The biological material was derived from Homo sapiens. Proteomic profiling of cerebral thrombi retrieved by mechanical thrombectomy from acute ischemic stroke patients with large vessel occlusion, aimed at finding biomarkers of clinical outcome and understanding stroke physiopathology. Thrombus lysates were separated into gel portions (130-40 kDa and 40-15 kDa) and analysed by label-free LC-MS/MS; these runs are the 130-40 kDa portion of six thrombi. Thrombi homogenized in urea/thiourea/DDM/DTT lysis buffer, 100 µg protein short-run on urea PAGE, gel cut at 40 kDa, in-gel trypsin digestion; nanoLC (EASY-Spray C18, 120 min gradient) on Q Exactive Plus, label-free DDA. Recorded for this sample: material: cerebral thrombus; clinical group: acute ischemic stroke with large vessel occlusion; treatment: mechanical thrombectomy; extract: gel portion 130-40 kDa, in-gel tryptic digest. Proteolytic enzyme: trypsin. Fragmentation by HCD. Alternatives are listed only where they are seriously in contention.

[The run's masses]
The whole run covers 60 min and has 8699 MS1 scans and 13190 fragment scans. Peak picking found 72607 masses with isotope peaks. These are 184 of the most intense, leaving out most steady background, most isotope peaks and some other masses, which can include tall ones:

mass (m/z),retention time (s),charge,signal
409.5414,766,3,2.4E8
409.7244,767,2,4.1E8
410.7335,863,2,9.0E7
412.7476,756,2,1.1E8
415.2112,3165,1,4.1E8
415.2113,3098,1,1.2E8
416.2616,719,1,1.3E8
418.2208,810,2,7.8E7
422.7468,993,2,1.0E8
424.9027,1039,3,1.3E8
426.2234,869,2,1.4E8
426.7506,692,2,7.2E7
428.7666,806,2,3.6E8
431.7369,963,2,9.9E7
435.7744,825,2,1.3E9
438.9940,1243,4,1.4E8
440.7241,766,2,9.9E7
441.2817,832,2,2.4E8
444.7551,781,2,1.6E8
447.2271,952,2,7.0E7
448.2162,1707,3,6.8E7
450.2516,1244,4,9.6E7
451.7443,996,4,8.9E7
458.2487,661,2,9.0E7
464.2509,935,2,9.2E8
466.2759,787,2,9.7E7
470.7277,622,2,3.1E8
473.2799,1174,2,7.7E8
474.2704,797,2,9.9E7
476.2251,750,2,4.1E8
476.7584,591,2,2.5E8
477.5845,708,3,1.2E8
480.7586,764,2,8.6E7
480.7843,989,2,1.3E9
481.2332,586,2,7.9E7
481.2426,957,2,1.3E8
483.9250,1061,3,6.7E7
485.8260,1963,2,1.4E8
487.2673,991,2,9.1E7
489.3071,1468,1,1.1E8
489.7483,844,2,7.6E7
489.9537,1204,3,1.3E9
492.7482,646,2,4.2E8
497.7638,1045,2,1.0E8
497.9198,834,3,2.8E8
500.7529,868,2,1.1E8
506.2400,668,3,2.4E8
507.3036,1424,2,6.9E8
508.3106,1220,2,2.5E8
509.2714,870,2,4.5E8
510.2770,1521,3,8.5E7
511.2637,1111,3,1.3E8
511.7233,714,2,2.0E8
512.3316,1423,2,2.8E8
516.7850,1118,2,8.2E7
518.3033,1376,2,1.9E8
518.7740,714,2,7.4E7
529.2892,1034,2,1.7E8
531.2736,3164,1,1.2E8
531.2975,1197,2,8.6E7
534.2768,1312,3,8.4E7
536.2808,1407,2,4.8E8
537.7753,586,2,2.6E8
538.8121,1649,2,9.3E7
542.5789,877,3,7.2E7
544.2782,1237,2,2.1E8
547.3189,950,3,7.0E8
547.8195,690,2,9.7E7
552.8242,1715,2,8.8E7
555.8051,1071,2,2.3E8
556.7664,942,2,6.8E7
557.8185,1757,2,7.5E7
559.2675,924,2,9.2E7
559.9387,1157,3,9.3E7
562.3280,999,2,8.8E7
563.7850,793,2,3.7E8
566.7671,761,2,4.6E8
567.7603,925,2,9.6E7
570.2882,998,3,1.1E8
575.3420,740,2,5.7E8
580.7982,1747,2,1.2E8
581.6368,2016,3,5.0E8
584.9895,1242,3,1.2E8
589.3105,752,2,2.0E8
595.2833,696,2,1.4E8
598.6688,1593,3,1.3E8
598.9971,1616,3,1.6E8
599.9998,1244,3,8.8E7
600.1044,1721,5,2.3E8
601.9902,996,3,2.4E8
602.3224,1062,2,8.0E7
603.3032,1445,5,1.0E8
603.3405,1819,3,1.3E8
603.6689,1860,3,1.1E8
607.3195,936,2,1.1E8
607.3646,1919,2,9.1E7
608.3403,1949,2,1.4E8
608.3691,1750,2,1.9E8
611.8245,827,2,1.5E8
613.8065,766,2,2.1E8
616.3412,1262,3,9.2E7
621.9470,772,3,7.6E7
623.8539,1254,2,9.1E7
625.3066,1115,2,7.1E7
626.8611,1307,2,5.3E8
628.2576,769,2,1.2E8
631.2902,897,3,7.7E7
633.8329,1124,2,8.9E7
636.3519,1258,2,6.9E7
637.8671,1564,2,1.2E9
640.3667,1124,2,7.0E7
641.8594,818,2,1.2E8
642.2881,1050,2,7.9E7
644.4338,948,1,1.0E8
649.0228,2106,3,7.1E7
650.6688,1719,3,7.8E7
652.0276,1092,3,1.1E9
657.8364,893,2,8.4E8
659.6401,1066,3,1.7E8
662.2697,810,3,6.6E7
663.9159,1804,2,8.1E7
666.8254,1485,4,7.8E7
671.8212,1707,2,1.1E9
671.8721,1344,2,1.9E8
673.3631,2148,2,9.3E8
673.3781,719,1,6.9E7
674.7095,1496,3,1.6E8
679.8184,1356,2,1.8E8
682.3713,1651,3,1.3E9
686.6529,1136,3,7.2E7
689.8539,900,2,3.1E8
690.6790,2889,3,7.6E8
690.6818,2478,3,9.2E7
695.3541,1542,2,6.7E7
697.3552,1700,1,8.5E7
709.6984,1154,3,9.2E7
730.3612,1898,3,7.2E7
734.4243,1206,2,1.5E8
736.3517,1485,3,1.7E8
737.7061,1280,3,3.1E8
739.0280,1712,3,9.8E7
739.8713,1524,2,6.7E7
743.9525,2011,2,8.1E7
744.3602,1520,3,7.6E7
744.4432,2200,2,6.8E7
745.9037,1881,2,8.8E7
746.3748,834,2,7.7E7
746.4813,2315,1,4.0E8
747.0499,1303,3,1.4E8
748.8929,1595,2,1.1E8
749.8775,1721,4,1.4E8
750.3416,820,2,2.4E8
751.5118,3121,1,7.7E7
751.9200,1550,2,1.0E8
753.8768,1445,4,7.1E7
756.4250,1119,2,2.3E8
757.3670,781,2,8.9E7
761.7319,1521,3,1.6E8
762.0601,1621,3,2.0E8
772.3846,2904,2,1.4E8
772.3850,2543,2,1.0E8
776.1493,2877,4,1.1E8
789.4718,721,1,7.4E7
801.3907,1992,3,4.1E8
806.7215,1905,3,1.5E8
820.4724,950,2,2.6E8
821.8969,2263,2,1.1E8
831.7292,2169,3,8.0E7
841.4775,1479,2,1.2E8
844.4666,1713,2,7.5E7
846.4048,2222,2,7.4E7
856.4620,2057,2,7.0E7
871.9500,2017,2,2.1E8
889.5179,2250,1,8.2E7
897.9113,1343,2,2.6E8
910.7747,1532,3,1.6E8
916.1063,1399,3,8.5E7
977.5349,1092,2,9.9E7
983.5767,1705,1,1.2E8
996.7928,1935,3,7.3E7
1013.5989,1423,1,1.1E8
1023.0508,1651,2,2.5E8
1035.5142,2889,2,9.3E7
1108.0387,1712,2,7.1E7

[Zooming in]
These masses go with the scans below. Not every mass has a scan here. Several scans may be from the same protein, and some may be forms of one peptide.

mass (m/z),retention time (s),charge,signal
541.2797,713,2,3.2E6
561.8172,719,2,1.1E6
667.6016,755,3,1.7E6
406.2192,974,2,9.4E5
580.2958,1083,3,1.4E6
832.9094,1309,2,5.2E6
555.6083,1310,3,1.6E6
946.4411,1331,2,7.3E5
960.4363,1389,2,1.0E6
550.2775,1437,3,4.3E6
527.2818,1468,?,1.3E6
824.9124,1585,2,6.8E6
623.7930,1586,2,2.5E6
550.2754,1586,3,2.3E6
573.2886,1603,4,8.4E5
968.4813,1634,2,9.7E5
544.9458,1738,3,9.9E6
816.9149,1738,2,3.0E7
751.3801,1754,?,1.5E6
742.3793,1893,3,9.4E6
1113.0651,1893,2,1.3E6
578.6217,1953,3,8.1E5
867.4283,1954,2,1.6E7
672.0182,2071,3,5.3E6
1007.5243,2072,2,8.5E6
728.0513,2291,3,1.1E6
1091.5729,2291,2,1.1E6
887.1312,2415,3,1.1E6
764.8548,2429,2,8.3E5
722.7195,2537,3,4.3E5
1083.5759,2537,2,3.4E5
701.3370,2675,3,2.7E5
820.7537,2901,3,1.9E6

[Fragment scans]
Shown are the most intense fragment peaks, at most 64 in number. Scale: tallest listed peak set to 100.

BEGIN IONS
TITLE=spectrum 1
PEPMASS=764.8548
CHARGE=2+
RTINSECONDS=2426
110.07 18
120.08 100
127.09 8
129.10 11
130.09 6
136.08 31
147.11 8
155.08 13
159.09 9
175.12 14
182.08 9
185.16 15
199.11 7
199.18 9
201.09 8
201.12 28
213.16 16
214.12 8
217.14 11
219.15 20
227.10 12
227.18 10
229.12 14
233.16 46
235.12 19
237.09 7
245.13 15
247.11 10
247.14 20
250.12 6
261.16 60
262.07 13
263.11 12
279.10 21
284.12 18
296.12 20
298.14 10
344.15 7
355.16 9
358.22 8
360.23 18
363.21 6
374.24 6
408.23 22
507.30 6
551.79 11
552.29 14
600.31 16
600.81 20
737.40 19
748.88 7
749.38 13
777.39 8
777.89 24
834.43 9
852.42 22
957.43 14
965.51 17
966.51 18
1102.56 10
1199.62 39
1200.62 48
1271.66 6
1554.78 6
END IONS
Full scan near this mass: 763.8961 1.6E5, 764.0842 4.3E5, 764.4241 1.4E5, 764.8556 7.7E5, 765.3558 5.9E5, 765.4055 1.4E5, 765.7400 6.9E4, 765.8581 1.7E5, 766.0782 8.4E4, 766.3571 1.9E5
Possible sequences:
1) DLDSQTMMVLVNY - 0.50
Source protein: Alpha-1-antichymotrypsin (SERPINA3, P01011), if the peptide is right
Annotated peaks:
136.08 Y immonium
182.08 y(1)
201.12 a(2)
229.12 b(2)
279.10 y(2)-NH3
296.12 y(2)
344.15 b(3)

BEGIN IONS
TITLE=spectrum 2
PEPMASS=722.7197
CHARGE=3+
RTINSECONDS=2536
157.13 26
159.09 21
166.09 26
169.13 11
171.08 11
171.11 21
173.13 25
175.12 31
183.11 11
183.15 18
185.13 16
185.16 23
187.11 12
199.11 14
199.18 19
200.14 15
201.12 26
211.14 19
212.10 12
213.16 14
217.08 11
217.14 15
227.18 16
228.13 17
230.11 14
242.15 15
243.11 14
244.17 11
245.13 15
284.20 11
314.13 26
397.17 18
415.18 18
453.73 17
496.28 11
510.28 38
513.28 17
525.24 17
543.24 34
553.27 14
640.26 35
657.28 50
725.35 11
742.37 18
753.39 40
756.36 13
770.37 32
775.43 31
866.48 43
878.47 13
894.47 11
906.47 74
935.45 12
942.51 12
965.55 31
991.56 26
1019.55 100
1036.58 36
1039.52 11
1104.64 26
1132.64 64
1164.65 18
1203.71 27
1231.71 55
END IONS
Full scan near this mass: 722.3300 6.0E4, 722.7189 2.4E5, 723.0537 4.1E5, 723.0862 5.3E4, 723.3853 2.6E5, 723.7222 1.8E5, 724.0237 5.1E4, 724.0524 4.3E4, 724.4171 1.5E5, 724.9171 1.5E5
Possible sequences:
1) FNRPFLMIIVPTDTQNIF - 0.90
Source protein: Alpha-1-antichymotrypsin (SERPINA3, P01011)
Annotated peaks:
166.09 y(1)
314.13 PTD internal
415.18 PTDT internal
453.73 b(7)^2
510.28 b(8)^2
543.24 PTDTQ internal
657.28 PTDTQN internal
775.43 b(6)
878.47 b(15)-H2O^2
906.47 b(7)
935.45 y(8)
991.56 a(8)
1019.55 b(8)
1104.64 a(9)
1132.64 b(9)
1203.71 a(10)
1231.71 b(10)

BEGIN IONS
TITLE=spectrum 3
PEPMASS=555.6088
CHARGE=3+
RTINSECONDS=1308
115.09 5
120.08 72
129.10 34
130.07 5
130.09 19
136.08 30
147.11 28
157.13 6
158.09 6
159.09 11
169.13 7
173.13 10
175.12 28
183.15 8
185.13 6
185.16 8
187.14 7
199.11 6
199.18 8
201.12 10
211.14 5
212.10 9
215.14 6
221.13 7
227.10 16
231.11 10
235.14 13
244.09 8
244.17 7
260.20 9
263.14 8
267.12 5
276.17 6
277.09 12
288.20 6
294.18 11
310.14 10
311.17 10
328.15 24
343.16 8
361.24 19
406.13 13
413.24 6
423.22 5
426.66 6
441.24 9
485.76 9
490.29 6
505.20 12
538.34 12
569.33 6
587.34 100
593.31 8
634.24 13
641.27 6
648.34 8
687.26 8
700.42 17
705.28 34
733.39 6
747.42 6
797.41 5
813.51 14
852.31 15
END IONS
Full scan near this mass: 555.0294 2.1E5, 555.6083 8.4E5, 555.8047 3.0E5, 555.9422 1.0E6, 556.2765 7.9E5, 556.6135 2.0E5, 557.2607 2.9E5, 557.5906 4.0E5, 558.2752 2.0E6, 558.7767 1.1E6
Possible sequences:
1) M[Oxidation]EEVEAM[Oxidation]LLPETLK - 0.99
Source protein: Alpha-1-antichymotrypsin (SERPINA3, P01011)
Annotated peaks:
129.10 y(1)-H2O
130.09 y(1)-NH3
147.11 y(1)
260.20 y(2)
277.09 b(2)
294.18 y(5)^2
310.14 PET-H2O internal
328.15 PET internal
361.24 y(3)
406.13 b(3)
441.24 LPET internal
490.29 y(4)
505.20 b(4)
569.33 y(5)-H2O
587.34 y(5)
634.24 b(5)
641.27 b(6)-CH4SO
687.26 b(6)-H2O
700.42 y(6)
705.28 b(6)
813.51 y(7)
852.31 b(7)

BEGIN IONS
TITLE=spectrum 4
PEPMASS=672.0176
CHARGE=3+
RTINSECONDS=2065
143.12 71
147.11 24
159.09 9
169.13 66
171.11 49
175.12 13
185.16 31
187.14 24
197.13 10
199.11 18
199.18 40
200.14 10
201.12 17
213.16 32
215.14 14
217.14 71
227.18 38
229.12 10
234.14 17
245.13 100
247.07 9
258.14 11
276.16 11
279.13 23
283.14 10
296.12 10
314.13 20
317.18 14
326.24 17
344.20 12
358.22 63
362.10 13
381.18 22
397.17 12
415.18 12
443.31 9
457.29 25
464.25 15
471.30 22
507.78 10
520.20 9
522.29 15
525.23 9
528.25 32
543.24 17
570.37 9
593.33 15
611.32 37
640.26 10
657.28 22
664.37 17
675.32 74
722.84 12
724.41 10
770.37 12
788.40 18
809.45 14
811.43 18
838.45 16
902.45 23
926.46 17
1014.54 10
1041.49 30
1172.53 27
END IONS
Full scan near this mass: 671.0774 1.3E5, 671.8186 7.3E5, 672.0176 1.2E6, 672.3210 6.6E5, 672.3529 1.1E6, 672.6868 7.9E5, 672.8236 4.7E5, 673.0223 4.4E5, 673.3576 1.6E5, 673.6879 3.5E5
Possible sequences:
1) LMIIVPTDTQNIFFM[Oxidation]SK - 0.99
Source protein: Alpha-1-antichymotrypsin (SERPINA3, P01011)
Annotated peaks:
147.11 y(1)
217.14 a(2)
234.14 y(2)
245.13 b(2)
296.12 PTD-H2O internal
314.13 PTD internal
317.18 y(3)-CH4SO
326.24 IIV internal
358.22 b(3)
381.18 y(3)
415.18 PTDT internal
443.31 a(4)
457.29 MIIV internal
464.25 y(4)-CH4SO
471.30 b(4)
528.25 y(4)
543.24 PTDTQ internal
570.37 b(5)
611.32 y(5)-CH4SO
657.28 PTDTQN internal
675.32 y(5)
722.84 y(12)^2
724.41 y(6)-CH4SO
788.40 y(6)
838.45 y(7)-CH4SO
902.45 y(7)

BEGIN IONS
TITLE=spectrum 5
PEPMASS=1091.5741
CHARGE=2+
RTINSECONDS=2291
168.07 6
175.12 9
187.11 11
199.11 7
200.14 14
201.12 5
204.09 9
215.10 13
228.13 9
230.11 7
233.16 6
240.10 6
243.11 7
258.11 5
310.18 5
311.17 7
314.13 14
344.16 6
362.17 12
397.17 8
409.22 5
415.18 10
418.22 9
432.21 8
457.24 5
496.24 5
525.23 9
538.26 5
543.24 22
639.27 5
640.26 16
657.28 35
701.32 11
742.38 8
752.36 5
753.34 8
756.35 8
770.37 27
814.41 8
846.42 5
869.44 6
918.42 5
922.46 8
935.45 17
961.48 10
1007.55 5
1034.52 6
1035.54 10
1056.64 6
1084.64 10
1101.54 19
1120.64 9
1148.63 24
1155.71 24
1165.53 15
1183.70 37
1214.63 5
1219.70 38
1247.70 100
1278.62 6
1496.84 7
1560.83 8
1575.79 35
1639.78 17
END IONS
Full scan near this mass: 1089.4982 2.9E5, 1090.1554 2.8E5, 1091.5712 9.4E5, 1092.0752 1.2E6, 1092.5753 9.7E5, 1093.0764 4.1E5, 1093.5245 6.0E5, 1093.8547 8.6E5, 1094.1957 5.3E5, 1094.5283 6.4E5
Compared with scan 2, the neutral mass is about 16.00 Da heavier. Recurring here: scan 2's y(8). Shifted by that mass: that scan's b(7) to 922.46, b(8) to 1035.54, b(9) to 1148.63, b(10) to 1247.70.
Possible sequences:
1) FNRPFLM[Oxidation]IIVPTDTQNIF - 0.85
Source protein: Alpha-1-antichymotrypsin (SERPINA3, P01011)
Annotated peaks:
314.13 PTD internal
344.16 TQN internal
415.18 PTDT internal
418.22 b(3)
457.24 TQNI internal
543.24 PTDTQ internal
657.28 PTDTQN internal
918.42 y(8)-NH3
922.46 b(7)
935.45 y(8)
1007.55 a(8)
1034.52 y(9)
1035.54 b(8)
1120.64 a(9)
1148.63 b(9)
1183.70 b(10)-CH4SO
1219.70 a(10)
1247.70 b(10)
1496.84 b(13)-CH4SO
1560.83 b(13)

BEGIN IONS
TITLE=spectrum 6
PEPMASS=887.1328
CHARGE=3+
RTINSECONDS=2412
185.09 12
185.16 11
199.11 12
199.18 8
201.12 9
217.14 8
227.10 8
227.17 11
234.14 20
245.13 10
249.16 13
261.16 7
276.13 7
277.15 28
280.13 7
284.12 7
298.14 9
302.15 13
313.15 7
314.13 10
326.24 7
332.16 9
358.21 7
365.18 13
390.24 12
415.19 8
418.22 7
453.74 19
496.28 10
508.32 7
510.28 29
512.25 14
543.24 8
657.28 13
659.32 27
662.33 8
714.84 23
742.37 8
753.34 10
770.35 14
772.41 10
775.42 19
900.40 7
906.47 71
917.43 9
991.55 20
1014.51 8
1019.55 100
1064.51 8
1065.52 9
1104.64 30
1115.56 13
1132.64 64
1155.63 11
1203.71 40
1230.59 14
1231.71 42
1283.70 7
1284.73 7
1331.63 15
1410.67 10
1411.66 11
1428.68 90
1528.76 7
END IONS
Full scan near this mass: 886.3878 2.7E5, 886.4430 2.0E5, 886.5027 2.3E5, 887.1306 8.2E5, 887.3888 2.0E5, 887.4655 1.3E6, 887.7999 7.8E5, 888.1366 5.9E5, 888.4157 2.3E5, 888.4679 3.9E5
Relative to scan 2, the neutral mass is about 493.24 Da heavier. The peaks in common include that scan's b(6), b(7), b(7)^2, b(8), b(8)^2 and b(9). Shifted by that mass: that scan's y(1) to 659.32 (y(5) here), y(8) to 1428.68 (y(12) here).
Possible sequences:
1) FNRPFLMIIVPTDTQNIFFMSK - 0.99
Source protein: Alpha-1-antichymotrypsin (SERPINA3, P01011)
Annotated peaks:
199.11 PT internal
199.18 II-CO internal
217.14 PF-CO internal
227.17 II internal
234.14 y(2)
245.13 PF internal
261.16 FL internal
326.24 IIV internal
358.21 PFL internal
365.18 y(3)
418.22 b(3)
453.74 b(7)^2
510.28 b(8)^2
512.25 y(4)
543.24 PTDTQ internal
657.28 PTDTQN internal
659.32 y(5)
662.33 b(5)
714.84 y(12)^2
772.41 y(6)
775.42 b(6)
906.47 b(7)
991.55 a(8)
1014.51 y(8)
1019.55 b(8)
1104.64 a(9)
1115.56 y(9)
1132.64 b(9)
1230.59 y(10)
1331.63 y(11)
1410.67 y(12)-H2O
1411.66 y(12)-NH3
1428.68 y(12)

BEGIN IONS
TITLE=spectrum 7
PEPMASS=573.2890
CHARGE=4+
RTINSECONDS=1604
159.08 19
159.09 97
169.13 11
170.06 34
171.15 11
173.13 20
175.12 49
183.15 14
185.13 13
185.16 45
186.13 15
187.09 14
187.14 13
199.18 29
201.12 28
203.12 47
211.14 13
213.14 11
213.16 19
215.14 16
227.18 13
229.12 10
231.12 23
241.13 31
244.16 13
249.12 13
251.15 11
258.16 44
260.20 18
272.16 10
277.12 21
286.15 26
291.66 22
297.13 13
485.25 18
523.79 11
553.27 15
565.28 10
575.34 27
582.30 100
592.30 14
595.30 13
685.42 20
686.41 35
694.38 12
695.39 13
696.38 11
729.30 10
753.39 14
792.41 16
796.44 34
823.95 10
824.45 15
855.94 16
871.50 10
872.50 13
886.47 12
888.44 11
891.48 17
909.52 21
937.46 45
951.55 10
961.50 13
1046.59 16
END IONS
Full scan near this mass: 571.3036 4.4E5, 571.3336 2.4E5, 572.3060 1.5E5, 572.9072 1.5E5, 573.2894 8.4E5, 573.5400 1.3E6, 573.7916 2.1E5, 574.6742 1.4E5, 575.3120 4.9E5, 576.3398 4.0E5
Possible sequences:
1) WVMVPM[Oxidation]M[Oxidation]SLHHLTIPYFR - 0.65
2) WVM[Oxidation]VPMM[Oxidation]SLHHLTIPYFR - 0.15
3) WVM[Oxidation]VPM[Oxidation]MSLHHLTIPYFR - 0.15
Source protein: Alpha-1-antichymotrypsin (SERPINA3, P01011)
Annotated peaks, assuming the first:
159.09 W immonium
175.12 y(1)
258.16 a(2)
286.15 b(2)
291.66 y(4)^2
485.25 y(3)
523.79 y(8)^2
565.28 y(4)-NH3
582.30 y(4)
592.30 y(14)^3
595.30 b(5)-H2O
695.39 y(5)
796.44 y(6)
909.52 y(7)
1046.59 y(8)

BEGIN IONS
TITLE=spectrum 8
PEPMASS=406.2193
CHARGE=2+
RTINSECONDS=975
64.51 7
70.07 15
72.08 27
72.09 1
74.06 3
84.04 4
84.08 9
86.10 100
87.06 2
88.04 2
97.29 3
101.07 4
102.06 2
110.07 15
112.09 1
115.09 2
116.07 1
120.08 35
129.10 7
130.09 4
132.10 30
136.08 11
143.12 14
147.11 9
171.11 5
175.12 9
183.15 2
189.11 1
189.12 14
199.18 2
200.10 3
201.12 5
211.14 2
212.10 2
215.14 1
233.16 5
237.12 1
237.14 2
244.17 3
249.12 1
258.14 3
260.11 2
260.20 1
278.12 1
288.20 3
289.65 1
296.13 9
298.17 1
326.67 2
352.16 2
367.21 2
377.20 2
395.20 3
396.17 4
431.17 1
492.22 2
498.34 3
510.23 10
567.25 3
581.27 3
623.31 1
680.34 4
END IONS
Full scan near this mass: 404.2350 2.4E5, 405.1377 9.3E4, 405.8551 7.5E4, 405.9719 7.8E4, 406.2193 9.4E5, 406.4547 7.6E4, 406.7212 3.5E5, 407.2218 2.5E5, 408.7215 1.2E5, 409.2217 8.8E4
Possible sequences:
1) GTHVDLGL - 0.95
Source protein: Alpha-1-antichymotrypsin (SERPINA3, P01011)
Annotated peaks:
72.08 V immonium
74.06 T immonium
86.10 L/I immonium
88.04 D immonium
110.07 H immonium
132.10 y(1)
171.11 y(2)-H2O
189.12 y(2)
278.12 b(3)-H2O
296.13 b(3)
352.16 HVD internal
367.21 a(4)
395.20 b(4)
492.22 b(5)-H2O
510.23 b(5)
623.31 b(6)
680.34 b(7)

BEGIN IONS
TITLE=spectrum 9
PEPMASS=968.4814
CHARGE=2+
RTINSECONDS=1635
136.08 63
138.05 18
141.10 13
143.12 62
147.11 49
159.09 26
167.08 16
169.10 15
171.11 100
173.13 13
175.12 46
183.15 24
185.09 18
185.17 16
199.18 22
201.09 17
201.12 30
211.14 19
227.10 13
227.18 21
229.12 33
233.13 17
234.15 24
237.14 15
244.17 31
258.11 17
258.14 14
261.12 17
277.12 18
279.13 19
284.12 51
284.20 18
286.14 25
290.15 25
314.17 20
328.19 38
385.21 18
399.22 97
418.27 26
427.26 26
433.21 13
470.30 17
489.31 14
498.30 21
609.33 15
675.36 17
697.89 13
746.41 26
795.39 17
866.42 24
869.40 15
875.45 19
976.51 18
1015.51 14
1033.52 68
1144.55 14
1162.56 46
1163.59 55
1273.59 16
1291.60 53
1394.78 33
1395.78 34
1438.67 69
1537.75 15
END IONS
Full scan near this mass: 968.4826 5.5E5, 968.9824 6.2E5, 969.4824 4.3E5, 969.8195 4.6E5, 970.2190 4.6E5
Possible sequences:
1) AVLDVFEEGTEAS[Formyl]AATAVK - 0.85
Source protein: Alpha-1-antichymotrypsin (SERPINA3, P01011)
Annotated peaks:
143.12 a(2)
147.11 y(1)
171.11 b(2)
201.09 EA internal
201.12 LD-CO internal
229.12 LD internal
258.11 AS[Formyl]A internal
277.12 FE internal
284.20 b(3)
328.19 VLD internal
399.22 b(4)
418.27 y(4)
427.26 VLDV internal
470.30 a(5)
489.31 y(5)
498.30 b(5)
675.36 y(7)
746.41 y(8)
875.45 y(9)
976.51 y(10)
1015.51 y(11)-H2O
1033.52 y(11)
1144.55 y(12)-H2O
1162.56 y(12)
1273.59 y(13)-H2O
1291.60 y(13)
1438.67 y(14)
1537.75 y(15)

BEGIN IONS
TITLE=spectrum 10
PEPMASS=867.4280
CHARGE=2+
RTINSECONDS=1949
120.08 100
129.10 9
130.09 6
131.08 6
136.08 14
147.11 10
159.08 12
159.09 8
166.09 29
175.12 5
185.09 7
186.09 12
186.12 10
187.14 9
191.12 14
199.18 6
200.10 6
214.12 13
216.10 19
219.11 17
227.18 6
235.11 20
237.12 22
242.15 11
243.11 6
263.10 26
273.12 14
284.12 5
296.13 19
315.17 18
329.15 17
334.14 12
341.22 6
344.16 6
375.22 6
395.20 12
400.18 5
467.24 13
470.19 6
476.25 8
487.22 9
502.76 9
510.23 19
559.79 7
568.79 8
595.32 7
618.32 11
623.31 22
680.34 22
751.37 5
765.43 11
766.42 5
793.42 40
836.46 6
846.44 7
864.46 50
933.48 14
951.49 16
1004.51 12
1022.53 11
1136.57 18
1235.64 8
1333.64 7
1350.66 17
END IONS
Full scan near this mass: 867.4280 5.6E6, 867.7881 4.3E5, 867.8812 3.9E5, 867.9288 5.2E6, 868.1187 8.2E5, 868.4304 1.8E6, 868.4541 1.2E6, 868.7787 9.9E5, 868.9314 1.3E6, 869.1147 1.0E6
Compared with scan 8, this peptide measures about 922.42 Da heavier. Recurring here: scan 8's b(3), b(4), b(5), b(6) and b(7).
Possible sequences:
1) GTHVDLGLASANVDFAF - 0.99
Source protein: Alpha-1-antichymotrypsin (SERPINA3, P01011)
Annotated peaks:
120.08 F immonium
131.08 a(2)
159.08 b(2)
166.09 y(1)
186.09 AN internal
186.12 NV-CO internal
214.12 NV internal
219.11 y(2)-H2O
235.11 DF-CO internal
237.12 y(2)
242.15 GLA internal
263.10 DF internal
273.12 SAN internal
296.13 b(3)
329.15 NVD internal
334.14 DFA internal
344.16 ASAN internal
395.20 b(4)
400.18 ANVD internal
467.24 b(10)-H2O^2
476.25 b(10)^2
502.76 b(11)-H2O^2
510.23 b(5)
559.79 b(12)-H2O^2
568.79 b(12)^2
595.32 a(6)
618.32 b(13)^2
623.31 b(6)
680.34 b(7)
765.43 a(8)
793.42 b(8)
836.46 a(9)
846.44 b(9)-H2O
864.46 b(9)
933.48 b(10)-H2O
951.49 b(10)
1004.51 b(11)-H2O
1022.53 b(11)
1136.57 b(12)
1235.64 b(13)
1333.64 b(14)-NH3
1350.66 b(14)

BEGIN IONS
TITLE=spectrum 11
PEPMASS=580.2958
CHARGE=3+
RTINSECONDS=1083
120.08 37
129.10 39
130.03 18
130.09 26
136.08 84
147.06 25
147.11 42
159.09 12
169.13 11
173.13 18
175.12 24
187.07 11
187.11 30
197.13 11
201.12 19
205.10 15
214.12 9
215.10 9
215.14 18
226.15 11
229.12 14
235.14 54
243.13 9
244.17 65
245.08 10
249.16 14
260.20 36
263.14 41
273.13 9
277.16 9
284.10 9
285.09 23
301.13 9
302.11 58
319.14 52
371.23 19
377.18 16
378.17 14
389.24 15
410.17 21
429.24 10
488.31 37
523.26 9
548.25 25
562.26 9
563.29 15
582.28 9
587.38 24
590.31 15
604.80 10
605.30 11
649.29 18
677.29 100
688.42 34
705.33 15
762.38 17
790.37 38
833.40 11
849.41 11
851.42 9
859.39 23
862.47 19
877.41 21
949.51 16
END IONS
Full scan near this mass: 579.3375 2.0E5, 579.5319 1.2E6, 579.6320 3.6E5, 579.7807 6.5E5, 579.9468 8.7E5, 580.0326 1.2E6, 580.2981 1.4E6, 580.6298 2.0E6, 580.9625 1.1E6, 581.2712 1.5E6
Possible sequences:
1) FRDEELSC[Propionamide]TVVELK - 0.99
Source protein: Alpha-1-antichymotrypsin (SERPINA3, P01011)
Annotated peaks:
120.08 F immonium
129.10 y(1)-H2O
130.09 y(1)-NH3
147.11 y(1)
260.20 y(2)
371.23 y(3)-H2O
389.24 y(3)
429.24 TVVE internal
488.31 y(4)
548.25 b(4)
587.38 y(5)
649.29 a(5)
677.29 b(5)
688.42 y(6)
762.38 a(6)
790.37 b(6)
849.41 a(7)
859.39 b(7)-H2O
862.47 y(7)
877.41 b(7)
949.51 y(8)

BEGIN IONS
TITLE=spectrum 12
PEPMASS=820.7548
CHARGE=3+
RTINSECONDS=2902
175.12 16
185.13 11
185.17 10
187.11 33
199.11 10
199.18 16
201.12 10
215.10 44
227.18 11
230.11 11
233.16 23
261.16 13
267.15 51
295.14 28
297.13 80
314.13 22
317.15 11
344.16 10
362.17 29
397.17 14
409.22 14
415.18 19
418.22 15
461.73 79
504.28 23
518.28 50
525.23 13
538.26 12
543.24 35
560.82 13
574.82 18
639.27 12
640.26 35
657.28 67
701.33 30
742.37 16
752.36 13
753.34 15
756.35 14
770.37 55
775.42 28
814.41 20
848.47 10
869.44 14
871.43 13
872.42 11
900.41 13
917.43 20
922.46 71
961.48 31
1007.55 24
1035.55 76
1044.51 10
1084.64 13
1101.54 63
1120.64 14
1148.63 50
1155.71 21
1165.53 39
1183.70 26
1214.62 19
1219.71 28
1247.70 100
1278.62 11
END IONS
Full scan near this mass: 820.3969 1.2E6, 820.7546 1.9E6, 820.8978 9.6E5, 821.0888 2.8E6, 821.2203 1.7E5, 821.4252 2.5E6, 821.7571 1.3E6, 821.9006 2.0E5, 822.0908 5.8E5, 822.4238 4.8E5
Against scan 5, this peptide measures about 278.11 Da heavier. Shared peaks include that scan's b(3), b(7), b(8), b(9) and b(10).
Possible sequences:
1) FNRPFLM[Oxidation]IIVPTDTQNIFFM - 0.90
Source protein: Alpha-1-antichymotrypsin (SERPINA3, P01011)
Annotated peaks:
297.13 y(2)
314.13 PTD internal
344.16 TQN internal
415.18 PTDT internal
418.22 b(3)
461.73 b(7)^2
518.28 b(8)^2
543.24 PTDTQ internal
574.82 b(9)^2
657.28 PTDTQN internal
775.42 b(6)
922.46 b(7)
1007.55 a(8)
1035.55 b(8)
1120.64 a(9)
1148.63 b(9)
1183.70 b(10)-CH4SO
1219.71 a(10)
1247.70 b(10)

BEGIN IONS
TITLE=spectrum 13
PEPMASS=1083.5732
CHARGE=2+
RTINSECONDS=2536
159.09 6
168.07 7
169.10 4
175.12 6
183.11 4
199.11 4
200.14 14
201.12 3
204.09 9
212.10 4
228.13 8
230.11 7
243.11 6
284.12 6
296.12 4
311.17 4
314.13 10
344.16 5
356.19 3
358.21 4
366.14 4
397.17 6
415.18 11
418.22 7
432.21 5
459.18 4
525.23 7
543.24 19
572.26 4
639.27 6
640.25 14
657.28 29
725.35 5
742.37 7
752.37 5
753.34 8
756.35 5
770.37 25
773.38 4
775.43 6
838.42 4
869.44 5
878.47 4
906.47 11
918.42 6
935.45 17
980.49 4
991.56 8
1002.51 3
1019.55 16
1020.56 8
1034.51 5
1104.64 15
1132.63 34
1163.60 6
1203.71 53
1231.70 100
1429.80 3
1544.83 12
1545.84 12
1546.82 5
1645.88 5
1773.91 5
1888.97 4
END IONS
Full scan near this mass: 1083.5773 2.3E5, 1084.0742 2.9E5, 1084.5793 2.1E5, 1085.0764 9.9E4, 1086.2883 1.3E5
Same neutral mass as scan 2, at another charge and at about the same time. The peaks in common include that scan's b(6), b(7), b(8), b(9), b(10) and y(8).
Possible sequences:
1) FNRPFLMIIVPTDTQNIF - 0.99
Source protein: Alpha-1-antichymotrypsin (SERPINA3, P01011)
Annotated peaks:
296.12 PTD-H2O internal
314.13 PTD internal
344.16 TQN internal
356.19 QNI internal
358.21 PFL internal
415.18 PTDT internal
418.22 b(3)
459.18 DTQN internal
543.24 PTDTQ internal
657.28 PTDTQN internal
775.43 b(6)
878.47 b(15)-H2O^2
906.47 b(7)
918.42 y(8)-NH3
935.45 y(8)
991.56 a(8)
1019.55 b(8)
1034.51 y(9)
1104.64 a(9)
1132.63 b(9)
1203.71 a(10)
1231.70 b(10)
1429.80 b(12)
1544.83 b(13)
1545.84 b(13) iso1
1645.88 b(14)

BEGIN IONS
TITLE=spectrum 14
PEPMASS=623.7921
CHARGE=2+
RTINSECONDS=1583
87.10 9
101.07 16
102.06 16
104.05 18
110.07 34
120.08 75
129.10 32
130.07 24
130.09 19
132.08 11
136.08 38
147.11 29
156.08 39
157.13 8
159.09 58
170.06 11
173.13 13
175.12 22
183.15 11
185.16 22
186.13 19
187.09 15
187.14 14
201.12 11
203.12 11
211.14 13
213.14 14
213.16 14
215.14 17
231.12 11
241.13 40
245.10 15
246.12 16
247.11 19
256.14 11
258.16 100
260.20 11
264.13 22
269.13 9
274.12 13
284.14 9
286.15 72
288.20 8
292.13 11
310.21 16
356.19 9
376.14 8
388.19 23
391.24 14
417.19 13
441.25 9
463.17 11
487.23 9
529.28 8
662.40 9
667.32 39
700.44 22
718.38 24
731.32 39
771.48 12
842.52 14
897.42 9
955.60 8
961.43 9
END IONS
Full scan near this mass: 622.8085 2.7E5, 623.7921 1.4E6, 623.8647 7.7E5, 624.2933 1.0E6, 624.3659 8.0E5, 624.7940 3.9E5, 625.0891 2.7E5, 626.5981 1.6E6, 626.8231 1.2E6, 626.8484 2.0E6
Possible sequences:
1) WVMVPM[Oxidation]MSLH - 0.90
2) WVMVPMM[Oxidation]SLH - 0.10
Source protein: Alpha-1-antichymotrypsin (SERPINA3, P01011)
Annotated peaks, assuming the first:
104.05 M immonium
110.07 H immonium
156.08 y(1)
159.09 W immonium
258.16 a(2)
286.15 b(2)
356.19 y(3)
376.14 PM[Oxidation]M internal
417.19 b(3)
463.17 PM[Oxidation]MS internal
487.23 y(4)
667.32 y(6)-CH4SO
731.32 y(6)
897.42 y(8)-CH4SO
961.43 y(8)

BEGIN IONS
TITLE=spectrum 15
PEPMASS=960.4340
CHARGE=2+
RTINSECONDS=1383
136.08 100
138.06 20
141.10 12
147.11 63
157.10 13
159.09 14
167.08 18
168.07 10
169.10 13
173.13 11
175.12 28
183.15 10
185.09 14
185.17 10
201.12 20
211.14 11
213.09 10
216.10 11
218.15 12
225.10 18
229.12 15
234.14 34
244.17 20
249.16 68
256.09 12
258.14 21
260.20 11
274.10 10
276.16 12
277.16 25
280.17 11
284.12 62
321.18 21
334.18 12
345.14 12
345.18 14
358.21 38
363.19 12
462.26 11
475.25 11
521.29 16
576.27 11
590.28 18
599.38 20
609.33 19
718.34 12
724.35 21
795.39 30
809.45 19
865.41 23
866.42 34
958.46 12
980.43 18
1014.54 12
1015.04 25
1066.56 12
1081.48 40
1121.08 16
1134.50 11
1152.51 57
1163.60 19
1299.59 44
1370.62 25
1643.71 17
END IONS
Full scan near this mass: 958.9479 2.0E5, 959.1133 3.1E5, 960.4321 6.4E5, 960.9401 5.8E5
Possible sequences:
1) LYGSEAFATDFQDS[Formyl]AAAK - 0.85
Source protein: Alpha-1-antichymotrypsin (SERPINA3, P01011)
Annotated peaks:
136.08 Y immonium
147.11 y(1)
201.12 y(2)-NH3
218.15 y(2)
249.16 a(2)
256.09 GSE-H2O internal
274.10 GSE internal
277.16 b(2)
334.18 b(3)
345.14 GSEA internal
475.25 y(5)
590.28 y(6)
718.34 y(7)
865.41 y(8)
980.43 y(9)
1081.48 y(10)
1134.50 y(11)-H2O
1152.51 y(11)
1299.59 y(12)
1370.62 y(13)
1643.71 y(16)

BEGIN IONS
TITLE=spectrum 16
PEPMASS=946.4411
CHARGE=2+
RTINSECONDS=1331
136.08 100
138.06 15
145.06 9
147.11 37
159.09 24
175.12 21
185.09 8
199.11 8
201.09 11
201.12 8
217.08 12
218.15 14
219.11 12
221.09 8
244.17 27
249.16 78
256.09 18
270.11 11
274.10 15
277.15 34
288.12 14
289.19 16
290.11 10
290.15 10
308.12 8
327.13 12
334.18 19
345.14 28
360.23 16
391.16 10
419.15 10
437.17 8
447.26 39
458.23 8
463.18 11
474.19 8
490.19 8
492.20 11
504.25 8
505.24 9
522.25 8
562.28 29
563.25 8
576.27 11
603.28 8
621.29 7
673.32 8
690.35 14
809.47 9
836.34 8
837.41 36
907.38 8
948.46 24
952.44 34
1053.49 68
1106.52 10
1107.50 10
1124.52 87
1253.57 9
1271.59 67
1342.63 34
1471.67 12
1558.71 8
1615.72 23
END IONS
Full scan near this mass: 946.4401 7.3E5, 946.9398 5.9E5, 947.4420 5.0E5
Compared with scan 15, this peptide measures about 27.99 Da lighter. The peaks in common include that scan's b(2), b(3), y(1) and y(2). Moved by the same mass: scan 15's y(5) to 447.26, y(6) to 562.28, y(7) to 690.35, y(8) to 837.41, y(9) to 952.44.
Possible sequences:
1) LYGSEAFATDFQDSAAAK - 0.99
Source protein: Alpha-1-antichymotrypsin (SERPINA3, P01011)
Annotated peaks:
136.08 Y immonium
145.06 GS internal
147.11 y(1)
201.09 EA internal
201.12 y(2)-NH3
217.08 SE internal
218.15 y(2)
219.11 AF internal
221.09 YG internal
249.16 a(2)
256.09 GSE-H2O internal
270.11 SEA-H2O internal
274.10 GSE internal
277.15 b(2)
288.12 SEA internal
289.19 y(3)
290.11 YGS-H2O internal
290.15 AFA internal
308.12 YGS internal
334.18 b(3)
345.14 GSEA internal
360.23 y(4)
391.16 DFQ internal
437.17 YGSE internal
447.26 y(5)
562.28 y(6)
603.28 b(6)-H2O
621.29 b(6)
690.35 y(7)
837.41 y(8)
952.44 y(9)
1053.49 y(10)
1106.52 y(11)-H2O
1107.50 y(11)-NH3
1124.52 y(11)
1271.59 y(12)
1342.63 y(13)
1471.67 y(14)
1558.71 y(15)
1615.72 y(16)

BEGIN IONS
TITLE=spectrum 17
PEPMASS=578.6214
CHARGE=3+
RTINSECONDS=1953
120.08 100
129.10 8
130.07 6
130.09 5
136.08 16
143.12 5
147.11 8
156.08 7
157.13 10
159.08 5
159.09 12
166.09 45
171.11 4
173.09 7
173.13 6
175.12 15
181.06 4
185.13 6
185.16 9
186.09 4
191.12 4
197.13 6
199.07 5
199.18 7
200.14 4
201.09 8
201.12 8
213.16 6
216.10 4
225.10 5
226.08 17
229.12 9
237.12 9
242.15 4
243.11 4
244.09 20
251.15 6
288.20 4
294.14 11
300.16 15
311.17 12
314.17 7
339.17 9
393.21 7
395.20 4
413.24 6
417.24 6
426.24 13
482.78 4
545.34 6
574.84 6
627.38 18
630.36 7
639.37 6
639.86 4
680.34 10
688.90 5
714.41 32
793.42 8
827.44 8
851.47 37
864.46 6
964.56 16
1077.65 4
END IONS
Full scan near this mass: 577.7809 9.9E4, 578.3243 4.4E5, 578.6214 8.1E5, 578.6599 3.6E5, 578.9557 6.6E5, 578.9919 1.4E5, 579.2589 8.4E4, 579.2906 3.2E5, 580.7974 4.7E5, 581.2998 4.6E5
Same neutral mass as scan 10, at another charge and at about the same time. Recurring here: scan 10's b(2), b(4), b(7), b(8), b(9), y(1) and y(2).
Possible sequences:
1) GTHVDLGLASANVDFAF - 0.75
Source protein: Alpha-1-antichymotrypsin (SERPINA3, P01011), if the peptide is right
Annotated peaks:
120.08 F immonium
159.08 b(2)
166.09 y(1)
237.12 y(2)
242.15 GLA internal
395.20 b(4)
680.34 b(7)
793.42 b(8)
864.46 b(9)

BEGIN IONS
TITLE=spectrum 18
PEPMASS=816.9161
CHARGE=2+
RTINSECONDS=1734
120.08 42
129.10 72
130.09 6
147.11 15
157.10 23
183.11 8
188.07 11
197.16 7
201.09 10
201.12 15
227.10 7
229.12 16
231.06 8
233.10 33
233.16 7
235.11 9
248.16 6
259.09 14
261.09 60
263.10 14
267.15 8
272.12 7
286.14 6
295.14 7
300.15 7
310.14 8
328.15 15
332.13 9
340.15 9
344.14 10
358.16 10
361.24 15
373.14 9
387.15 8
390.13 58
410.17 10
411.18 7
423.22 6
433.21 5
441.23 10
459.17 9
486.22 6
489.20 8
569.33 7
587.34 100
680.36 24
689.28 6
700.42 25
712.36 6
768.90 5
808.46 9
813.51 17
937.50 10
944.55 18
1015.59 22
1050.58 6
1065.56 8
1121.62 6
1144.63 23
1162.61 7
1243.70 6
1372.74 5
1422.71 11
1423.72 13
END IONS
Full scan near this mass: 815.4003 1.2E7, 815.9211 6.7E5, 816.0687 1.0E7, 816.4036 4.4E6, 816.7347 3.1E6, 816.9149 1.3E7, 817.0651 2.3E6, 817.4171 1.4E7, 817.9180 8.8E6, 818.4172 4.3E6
Against scan 3, this peptide measures about 31.99 Da lighter. Recurring here: that scan's y(1), y(3), y(5), y(6) and y(7).
Possible sequences:
1) MEEVEAMLLPETLK - 0.99
Source protein: Alpha-1-antichymotrypsin (SERPINA3, P01011)
Annotated peaks:
129.10 y(1)-H2O
130.09 y(1)-NH3
147.11 y(1)
201.09 EA internal
201.12 EV-CO internal
227.10 PE internal
229.12 EV internal
233.10 a(2)
259.09 EE internal
261.09 b(2)
300.15 VEA internal
310.14 PET-H2O internal
328.15 PET internal
332.13 EAM internal
340.15 EEV-H2O internal
358.16 EEV internal
361.24 y(3)
390.13 b(3)
441.23 LPET internal
489.20 b(4)
569.33 y(5)-H2O
587.34 y(5)
689.28 b(6)
700.42 y(6)
813.51 y(7)
944.55 y(8)
1015.59 y(9)
1144.63 y(10)
1243.70 y(11)
1372.74 y(12)
Apparently also in the isolation window: GVDDLDFFIGDEAIEKPTYATK [z=3] - b(2) 157.10, y(2) 248.16, b(3) 272.12, b(4) 387.15, y(6) 680.36, y(7) 808.46, y(8) 937.50, y(9) 1050.58, y(10) 1121.62, y(13) 1422.71

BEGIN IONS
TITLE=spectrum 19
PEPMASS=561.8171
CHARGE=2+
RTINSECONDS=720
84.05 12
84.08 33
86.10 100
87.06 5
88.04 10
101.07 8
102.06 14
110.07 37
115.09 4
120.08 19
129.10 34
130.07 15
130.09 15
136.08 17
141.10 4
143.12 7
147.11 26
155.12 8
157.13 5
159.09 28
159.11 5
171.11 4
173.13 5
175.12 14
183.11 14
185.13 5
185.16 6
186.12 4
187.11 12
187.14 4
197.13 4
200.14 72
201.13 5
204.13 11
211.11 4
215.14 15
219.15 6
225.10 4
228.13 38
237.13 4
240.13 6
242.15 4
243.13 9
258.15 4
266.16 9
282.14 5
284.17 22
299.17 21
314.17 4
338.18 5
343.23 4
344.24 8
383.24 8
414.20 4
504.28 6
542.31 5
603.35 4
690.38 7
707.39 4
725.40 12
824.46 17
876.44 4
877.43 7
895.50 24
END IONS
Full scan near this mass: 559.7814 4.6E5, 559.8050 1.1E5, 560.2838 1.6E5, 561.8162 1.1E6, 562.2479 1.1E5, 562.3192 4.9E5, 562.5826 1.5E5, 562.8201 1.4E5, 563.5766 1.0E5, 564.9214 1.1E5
Possible sequences:
1) NLAVS[Formyl]QVVHK - 0.85
Source protein: Alpha-1-antichymotrypsin (SERPINA3, P01011)
Annotated peaks:
84.05 Q-NH3 immonium
84.08 K-NH3 immonium
86.10 L/I immonium
87.06 a(1)
101.07 Q immonium
110.07 H immonium
129.10 y(1)-H2O
130.09 y(1)-NH3
143.12 AV-CO internal
147.11 y(1)
157.13 LA-CO internal
171.11 AV internal
185.13 LA internal
200.14 a(2)
211.11 b(2)-NH3
228.13 b(2)
237.13 VH internal
266.16 y(2)-H2O
282.14 b(3)-NH3
284.17 y(2)
299.17 b(3)
383.24 y(3)
414.20 AVS[Formyl]Q internal
707.39 y(6)-H2O
725.40 y(6)
824.46 y(7)
895.50 y(8)

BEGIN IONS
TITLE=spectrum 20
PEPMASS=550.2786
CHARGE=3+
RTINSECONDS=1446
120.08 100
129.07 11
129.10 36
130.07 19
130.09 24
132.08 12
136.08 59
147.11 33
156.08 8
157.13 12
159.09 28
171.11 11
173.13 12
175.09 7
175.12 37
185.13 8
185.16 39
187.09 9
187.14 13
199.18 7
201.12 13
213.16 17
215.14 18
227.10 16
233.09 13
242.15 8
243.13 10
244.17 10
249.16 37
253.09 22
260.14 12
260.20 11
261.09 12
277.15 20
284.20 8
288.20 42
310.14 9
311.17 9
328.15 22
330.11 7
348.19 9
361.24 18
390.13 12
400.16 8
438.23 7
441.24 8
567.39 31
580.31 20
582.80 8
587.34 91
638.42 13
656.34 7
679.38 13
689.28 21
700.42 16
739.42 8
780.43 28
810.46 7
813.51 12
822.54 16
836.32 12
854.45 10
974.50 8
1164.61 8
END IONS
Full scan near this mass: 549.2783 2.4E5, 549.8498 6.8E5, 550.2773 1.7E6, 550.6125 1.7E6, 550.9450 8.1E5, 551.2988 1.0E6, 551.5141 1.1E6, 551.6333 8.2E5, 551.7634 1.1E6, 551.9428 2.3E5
Relative to scan 3, this peptide measures about 15.99 Da lighter. The peaks in common include that scan's y(1), y(2), y(3), y(5), y(6) and y(7). Moved by the same mass: that scan's b(2) to 261.09, b(3) to 390.13, b(6) to 689.28, b(7) to 836.32.
Possible sequences:
1) MEEVEAM[Oxidation]LLPETLK - 0.99
Source protein: Alpha-1-antichymotrypsin (SERPINA3, P01011)
Annotated peaks:
129.10 y(1)-H2O
130.09 y(1)-NH3
147.11 y(1)
233.09 a(2)
260.20 y(2)
261.09 b(2)
310.14 PET-H2O internal
328.15 PET internal
361.24 y(3)
390.13 b(3)
587.34 y(5)
689.28 b(6)
700.42 y(6)
813.51 y(7)
836.32 b(7)
Apparently also in the isolation window: YLAIAPPIIK [z=2] - b(2) 277.15, b(3) 348.19, y(5) 567.39, y(6) 638.42, y(8) 822.54

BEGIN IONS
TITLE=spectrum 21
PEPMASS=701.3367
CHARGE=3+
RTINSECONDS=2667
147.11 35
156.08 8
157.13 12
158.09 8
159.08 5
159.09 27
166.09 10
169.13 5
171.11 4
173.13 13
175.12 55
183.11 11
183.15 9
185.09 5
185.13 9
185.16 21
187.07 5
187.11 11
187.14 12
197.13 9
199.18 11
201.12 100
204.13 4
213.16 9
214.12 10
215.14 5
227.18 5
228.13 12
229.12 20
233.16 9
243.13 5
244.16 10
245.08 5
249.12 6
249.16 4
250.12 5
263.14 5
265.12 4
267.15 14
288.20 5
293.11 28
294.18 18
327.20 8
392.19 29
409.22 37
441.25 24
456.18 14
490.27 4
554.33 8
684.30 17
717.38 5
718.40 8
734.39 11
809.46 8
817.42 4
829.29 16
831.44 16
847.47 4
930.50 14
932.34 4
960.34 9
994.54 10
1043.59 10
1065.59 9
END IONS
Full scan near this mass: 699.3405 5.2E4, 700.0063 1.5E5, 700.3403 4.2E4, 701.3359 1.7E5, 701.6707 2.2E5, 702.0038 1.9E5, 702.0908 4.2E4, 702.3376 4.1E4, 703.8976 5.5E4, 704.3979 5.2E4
Possible sequences:
1) DLDSQTM[Oxidation]MVLVNYIFFK plus a sodium ion in place of a proton (+21.982 Da), site not determined - 0.80
2) DLDSQTMM[Oxidation]VLVNYIFFK + a sodium ion in place of a proton (+21.982 Da) (site open) - 0.10
Source protein: Alpha-1-antichymotrypsin (SERPINA3, P01011)
Annotated peaks, assuming the first:
147.11 y(1)
201.12 a(2)
229.12 b(2)
294.18 y(2)
327.20 LVN internal
441.25 y(3)
490.27 LVNY internal
554.33 y(4)
829.29 b(7)
831.44 y(6)
930.50 y(7)
932.34 a(8)
960.34 b(8)
1043.59 y(8)

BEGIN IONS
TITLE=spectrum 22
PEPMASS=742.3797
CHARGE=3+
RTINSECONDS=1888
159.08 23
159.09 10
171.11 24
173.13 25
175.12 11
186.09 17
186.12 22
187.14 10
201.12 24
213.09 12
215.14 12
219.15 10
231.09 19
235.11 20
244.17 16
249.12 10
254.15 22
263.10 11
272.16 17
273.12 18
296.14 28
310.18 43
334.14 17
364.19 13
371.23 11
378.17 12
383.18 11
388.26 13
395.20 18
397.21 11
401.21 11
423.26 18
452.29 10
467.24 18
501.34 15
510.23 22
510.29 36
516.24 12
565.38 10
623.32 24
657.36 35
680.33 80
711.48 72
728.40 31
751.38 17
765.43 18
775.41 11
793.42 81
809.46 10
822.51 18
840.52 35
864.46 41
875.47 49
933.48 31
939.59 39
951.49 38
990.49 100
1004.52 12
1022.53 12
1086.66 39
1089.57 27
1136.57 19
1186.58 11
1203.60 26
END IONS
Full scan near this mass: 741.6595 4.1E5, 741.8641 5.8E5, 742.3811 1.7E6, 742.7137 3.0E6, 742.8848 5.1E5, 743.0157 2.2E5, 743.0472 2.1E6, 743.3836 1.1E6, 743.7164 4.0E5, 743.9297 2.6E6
Compared with scan 10, this peptide measures about 491.28 Da heavier. Shared peaks include that scan's b(5), b(6), b(7), b(8), b(9), b(10), b(11) and b(12). Moved by the same mass: that scan's y(1) to 657.36 (y(5) here), y(2) to 728.40 (y(6) here).
Possible sequences:
1) GTHVDLGLASANVDFAFSLYK - 0.99
Source protein: Alpha-1-antichymotrypsin (SERPINA3, P01011)
Annotated peaks:
159.08 b(2)
171.11 LG internal
173.13 SL-CO internal
186.09 AN internal
201.12 SL internal
235.11 FS internal
254.15 LAS-H2O internal
263.10 DF internal
272.16 LAS internal
273.12 SAN internal
296.14 b(3)
310.18 y(2)
334.14 DFA internal
364.19 SLY internal
395.20 b(4)
397.21 b(8)^2
423.26 y(3)
467.24 b(10)-H2O^2
510.23 b(5)
510.29 y(4)
623.32 b(6)
657.36 y(5)
680.33 b(7)
728.40 y(6)
765.43 a(8)
775.41 b(8)-H2O
793.42 b(8)
864.46 b(9)
875.47 y(7)
933.48 b(10)-H2O
951.49 b(10)
990.49 y(8)
1004.52 b(11)-H2O
1022.53 b(11)
1089.57 y(9)
1136.57 b(12)
1186.58 y(10)-NH3
1203.60 y(10)

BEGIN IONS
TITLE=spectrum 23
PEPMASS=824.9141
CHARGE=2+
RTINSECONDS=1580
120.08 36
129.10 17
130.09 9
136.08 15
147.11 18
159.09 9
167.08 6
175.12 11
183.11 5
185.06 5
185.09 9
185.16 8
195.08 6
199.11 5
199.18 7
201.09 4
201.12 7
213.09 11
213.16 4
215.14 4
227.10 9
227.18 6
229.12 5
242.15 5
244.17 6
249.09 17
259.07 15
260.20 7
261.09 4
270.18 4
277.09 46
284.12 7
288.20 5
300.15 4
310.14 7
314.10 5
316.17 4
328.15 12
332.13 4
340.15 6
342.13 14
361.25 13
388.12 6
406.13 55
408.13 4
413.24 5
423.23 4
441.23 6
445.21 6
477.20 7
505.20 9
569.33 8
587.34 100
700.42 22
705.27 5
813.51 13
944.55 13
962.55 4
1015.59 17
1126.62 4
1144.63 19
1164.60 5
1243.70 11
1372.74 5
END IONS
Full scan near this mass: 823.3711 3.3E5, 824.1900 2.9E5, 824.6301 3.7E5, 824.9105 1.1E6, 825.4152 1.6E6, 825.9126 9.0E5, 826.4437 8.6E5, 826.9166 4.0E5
Same neutral mass as scan 20, in a different charge state, but 2 min later. A modification may sit on another residue here, which would move the fragments between the two sites. Shared peaks include scan 20's y(1), y(2), y(3), y(5), y(6) and y(7).
Possible sequences:
1) M[Oxidation]EEVEAMLLPETLK - 0.99
Source protein: Alpha-1-antichymotrypsin (SERPINA3, P01011)
Annotated peaks:
129.10 y(1)-H2O
130.09 y(1)-NH3
147.11 y(1)
199.11 PE-CO internal
199.18 LL-CO internal
201.09 EA internal
201.12 EV-CO internal
213.09 b(2)-CH4SO
215.14 TL internal
227.10 PE internal
227.18 LL internal
229.12 EV internal
249.09 a(2)
259.07 b(2)-H2O
260.20 y(2)
277.09 b(2)
300.15 VEA internal
310.14 PET-H2O internal
316.17 AML internal
328.15 PET internal
332.13 EAM internal
342.13 b(3)-CH4SO
361.25 y(3)
388.12 b(3)-H2O
406.13 b(3)
441.23 LPET internal
445.21 EAML internal
477.20 a(4)
505.20 b(4)
569.33 y(5)-H2O
587.34 y(5)
700.42 y(6)
705.27 b(6)
813.51 y(7)
944.55 y(8)
1015.59 y(9)
1126.62 y(10)-H2O
1144.63 y(10)
1243.70 y(11)
1372.74 y(12)

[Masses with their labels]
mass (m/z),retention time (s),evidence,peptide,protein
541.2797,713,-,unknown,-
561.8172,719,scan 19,NLAVS[Formyl]QVVHK,SERPINA3
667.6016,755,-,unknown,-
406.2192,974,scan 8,GTHVDLGL,SERPINA3
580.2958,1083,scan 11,FRDEELSC[Propionamide]TVVELK,SERPINA3
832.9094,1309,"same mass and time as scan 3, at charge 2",M[Oxidation]EEVEAM[Oxidation]LLPETLK,SERPINA3
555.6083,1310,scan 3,M[Oxidation]EEVEAM[Oxidation]LLPETLK,SERPINA3
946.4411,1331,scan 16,LYGSEAFATDFQDSAAAK,SERPINA3
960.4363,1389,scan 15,LYGSEAFATDFQDS[Formyl]AAAK,SERPINA3
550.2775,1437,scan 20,MEEVEAM[Oxidation]LLPETLK,SERPINA3
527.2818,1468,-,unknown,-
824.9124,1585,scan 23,M[Oxidation]EEVEAMLLPETLK,SERPINA3
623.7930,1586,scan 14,WVMVPM[Oxidation]MSLH (site uncertain),SERPINA3
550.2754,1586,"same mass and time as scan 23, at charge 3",M[Oxidation]EEVEAMLLPETLK,SERPINA3
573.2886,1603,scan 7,WVMVPM[Oxidation]M[Oxidation]SLHHLTIPYFR (site uncertain),SERPINA3
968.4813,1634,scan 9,AVLDVFEEGTEAS[Formyl]AATAVK,SERPINA3
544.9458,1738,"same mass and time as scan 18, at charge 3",MEEVEAMLLPETLK,SERPINA3
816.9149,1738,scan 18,MEEVEAMLLPETLK,SERPINA3
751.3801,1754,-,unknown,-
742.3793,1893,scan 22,GTHVDLGLASANVDFAFSLYK,SERPINA3
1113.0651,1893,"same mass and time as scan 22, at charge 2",GTHVDLGLASANVDFAFSLYK,SERPINA3
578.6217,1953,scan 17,GTHVDLGLASANVDFAF (uncertain),"SERPINA3, if the peptide is right"
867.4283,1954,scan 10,GTHVDLGLASANVDFAF,SERPINA3
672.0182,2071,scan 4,LMIIVPTDTQNIFFM[Oxidation]SK,SERPINA3
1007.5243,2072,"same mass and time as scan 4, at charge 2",LMIIVPTDTQNIFFM[Oxidation]SK,SERPINA3
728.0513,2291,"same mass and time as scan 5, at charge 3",FNRPFLM[Oxidation]IIVPTDTQNIF,SERPINA3
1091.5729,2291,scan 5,FNRPFLM[Oxidation]IIVPTDTQNIF,SERPINA3
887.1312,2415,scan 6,FNRPFLMIIVPTDTQNIFFMSK,SERPINA3
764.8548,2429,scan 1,DLDSQTMMVLVNY (uncertain),"SERPINA3, if the peptide is right"
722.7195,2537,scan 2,FNRPFLMIIVPTDTQNIF,SERPINA3
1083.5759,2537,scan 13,FNRPFLMIIVPTDTQNIF,SERPINA3
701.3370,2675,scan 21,DLDSQTM[Oxidation]MVLVNYIFFK with a sodium ion in place of a proton (+21.982 Da) (unlocalised) (site uncertain),SERPINA3
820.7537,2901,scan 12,FNRPFLM[Oxidation]IIVPTDTQNIFFM,SERPINA3

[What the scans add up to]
- Scans 2, 3, 4, 5, 6, 7, 8, 9, 10, 11, 12, 13, 14, 15, 16, 18, 19, 20, 21, 22 and 23: 15 peptides of Alpha-1-antichymotrypsin (SERPINA3, P01011). These scans cover residues 42-62, 160-177, 198-214, 238-267, 284-297, 351-379 and 395-416 of its 423 residues. Scans 1 and 17 may belong here too.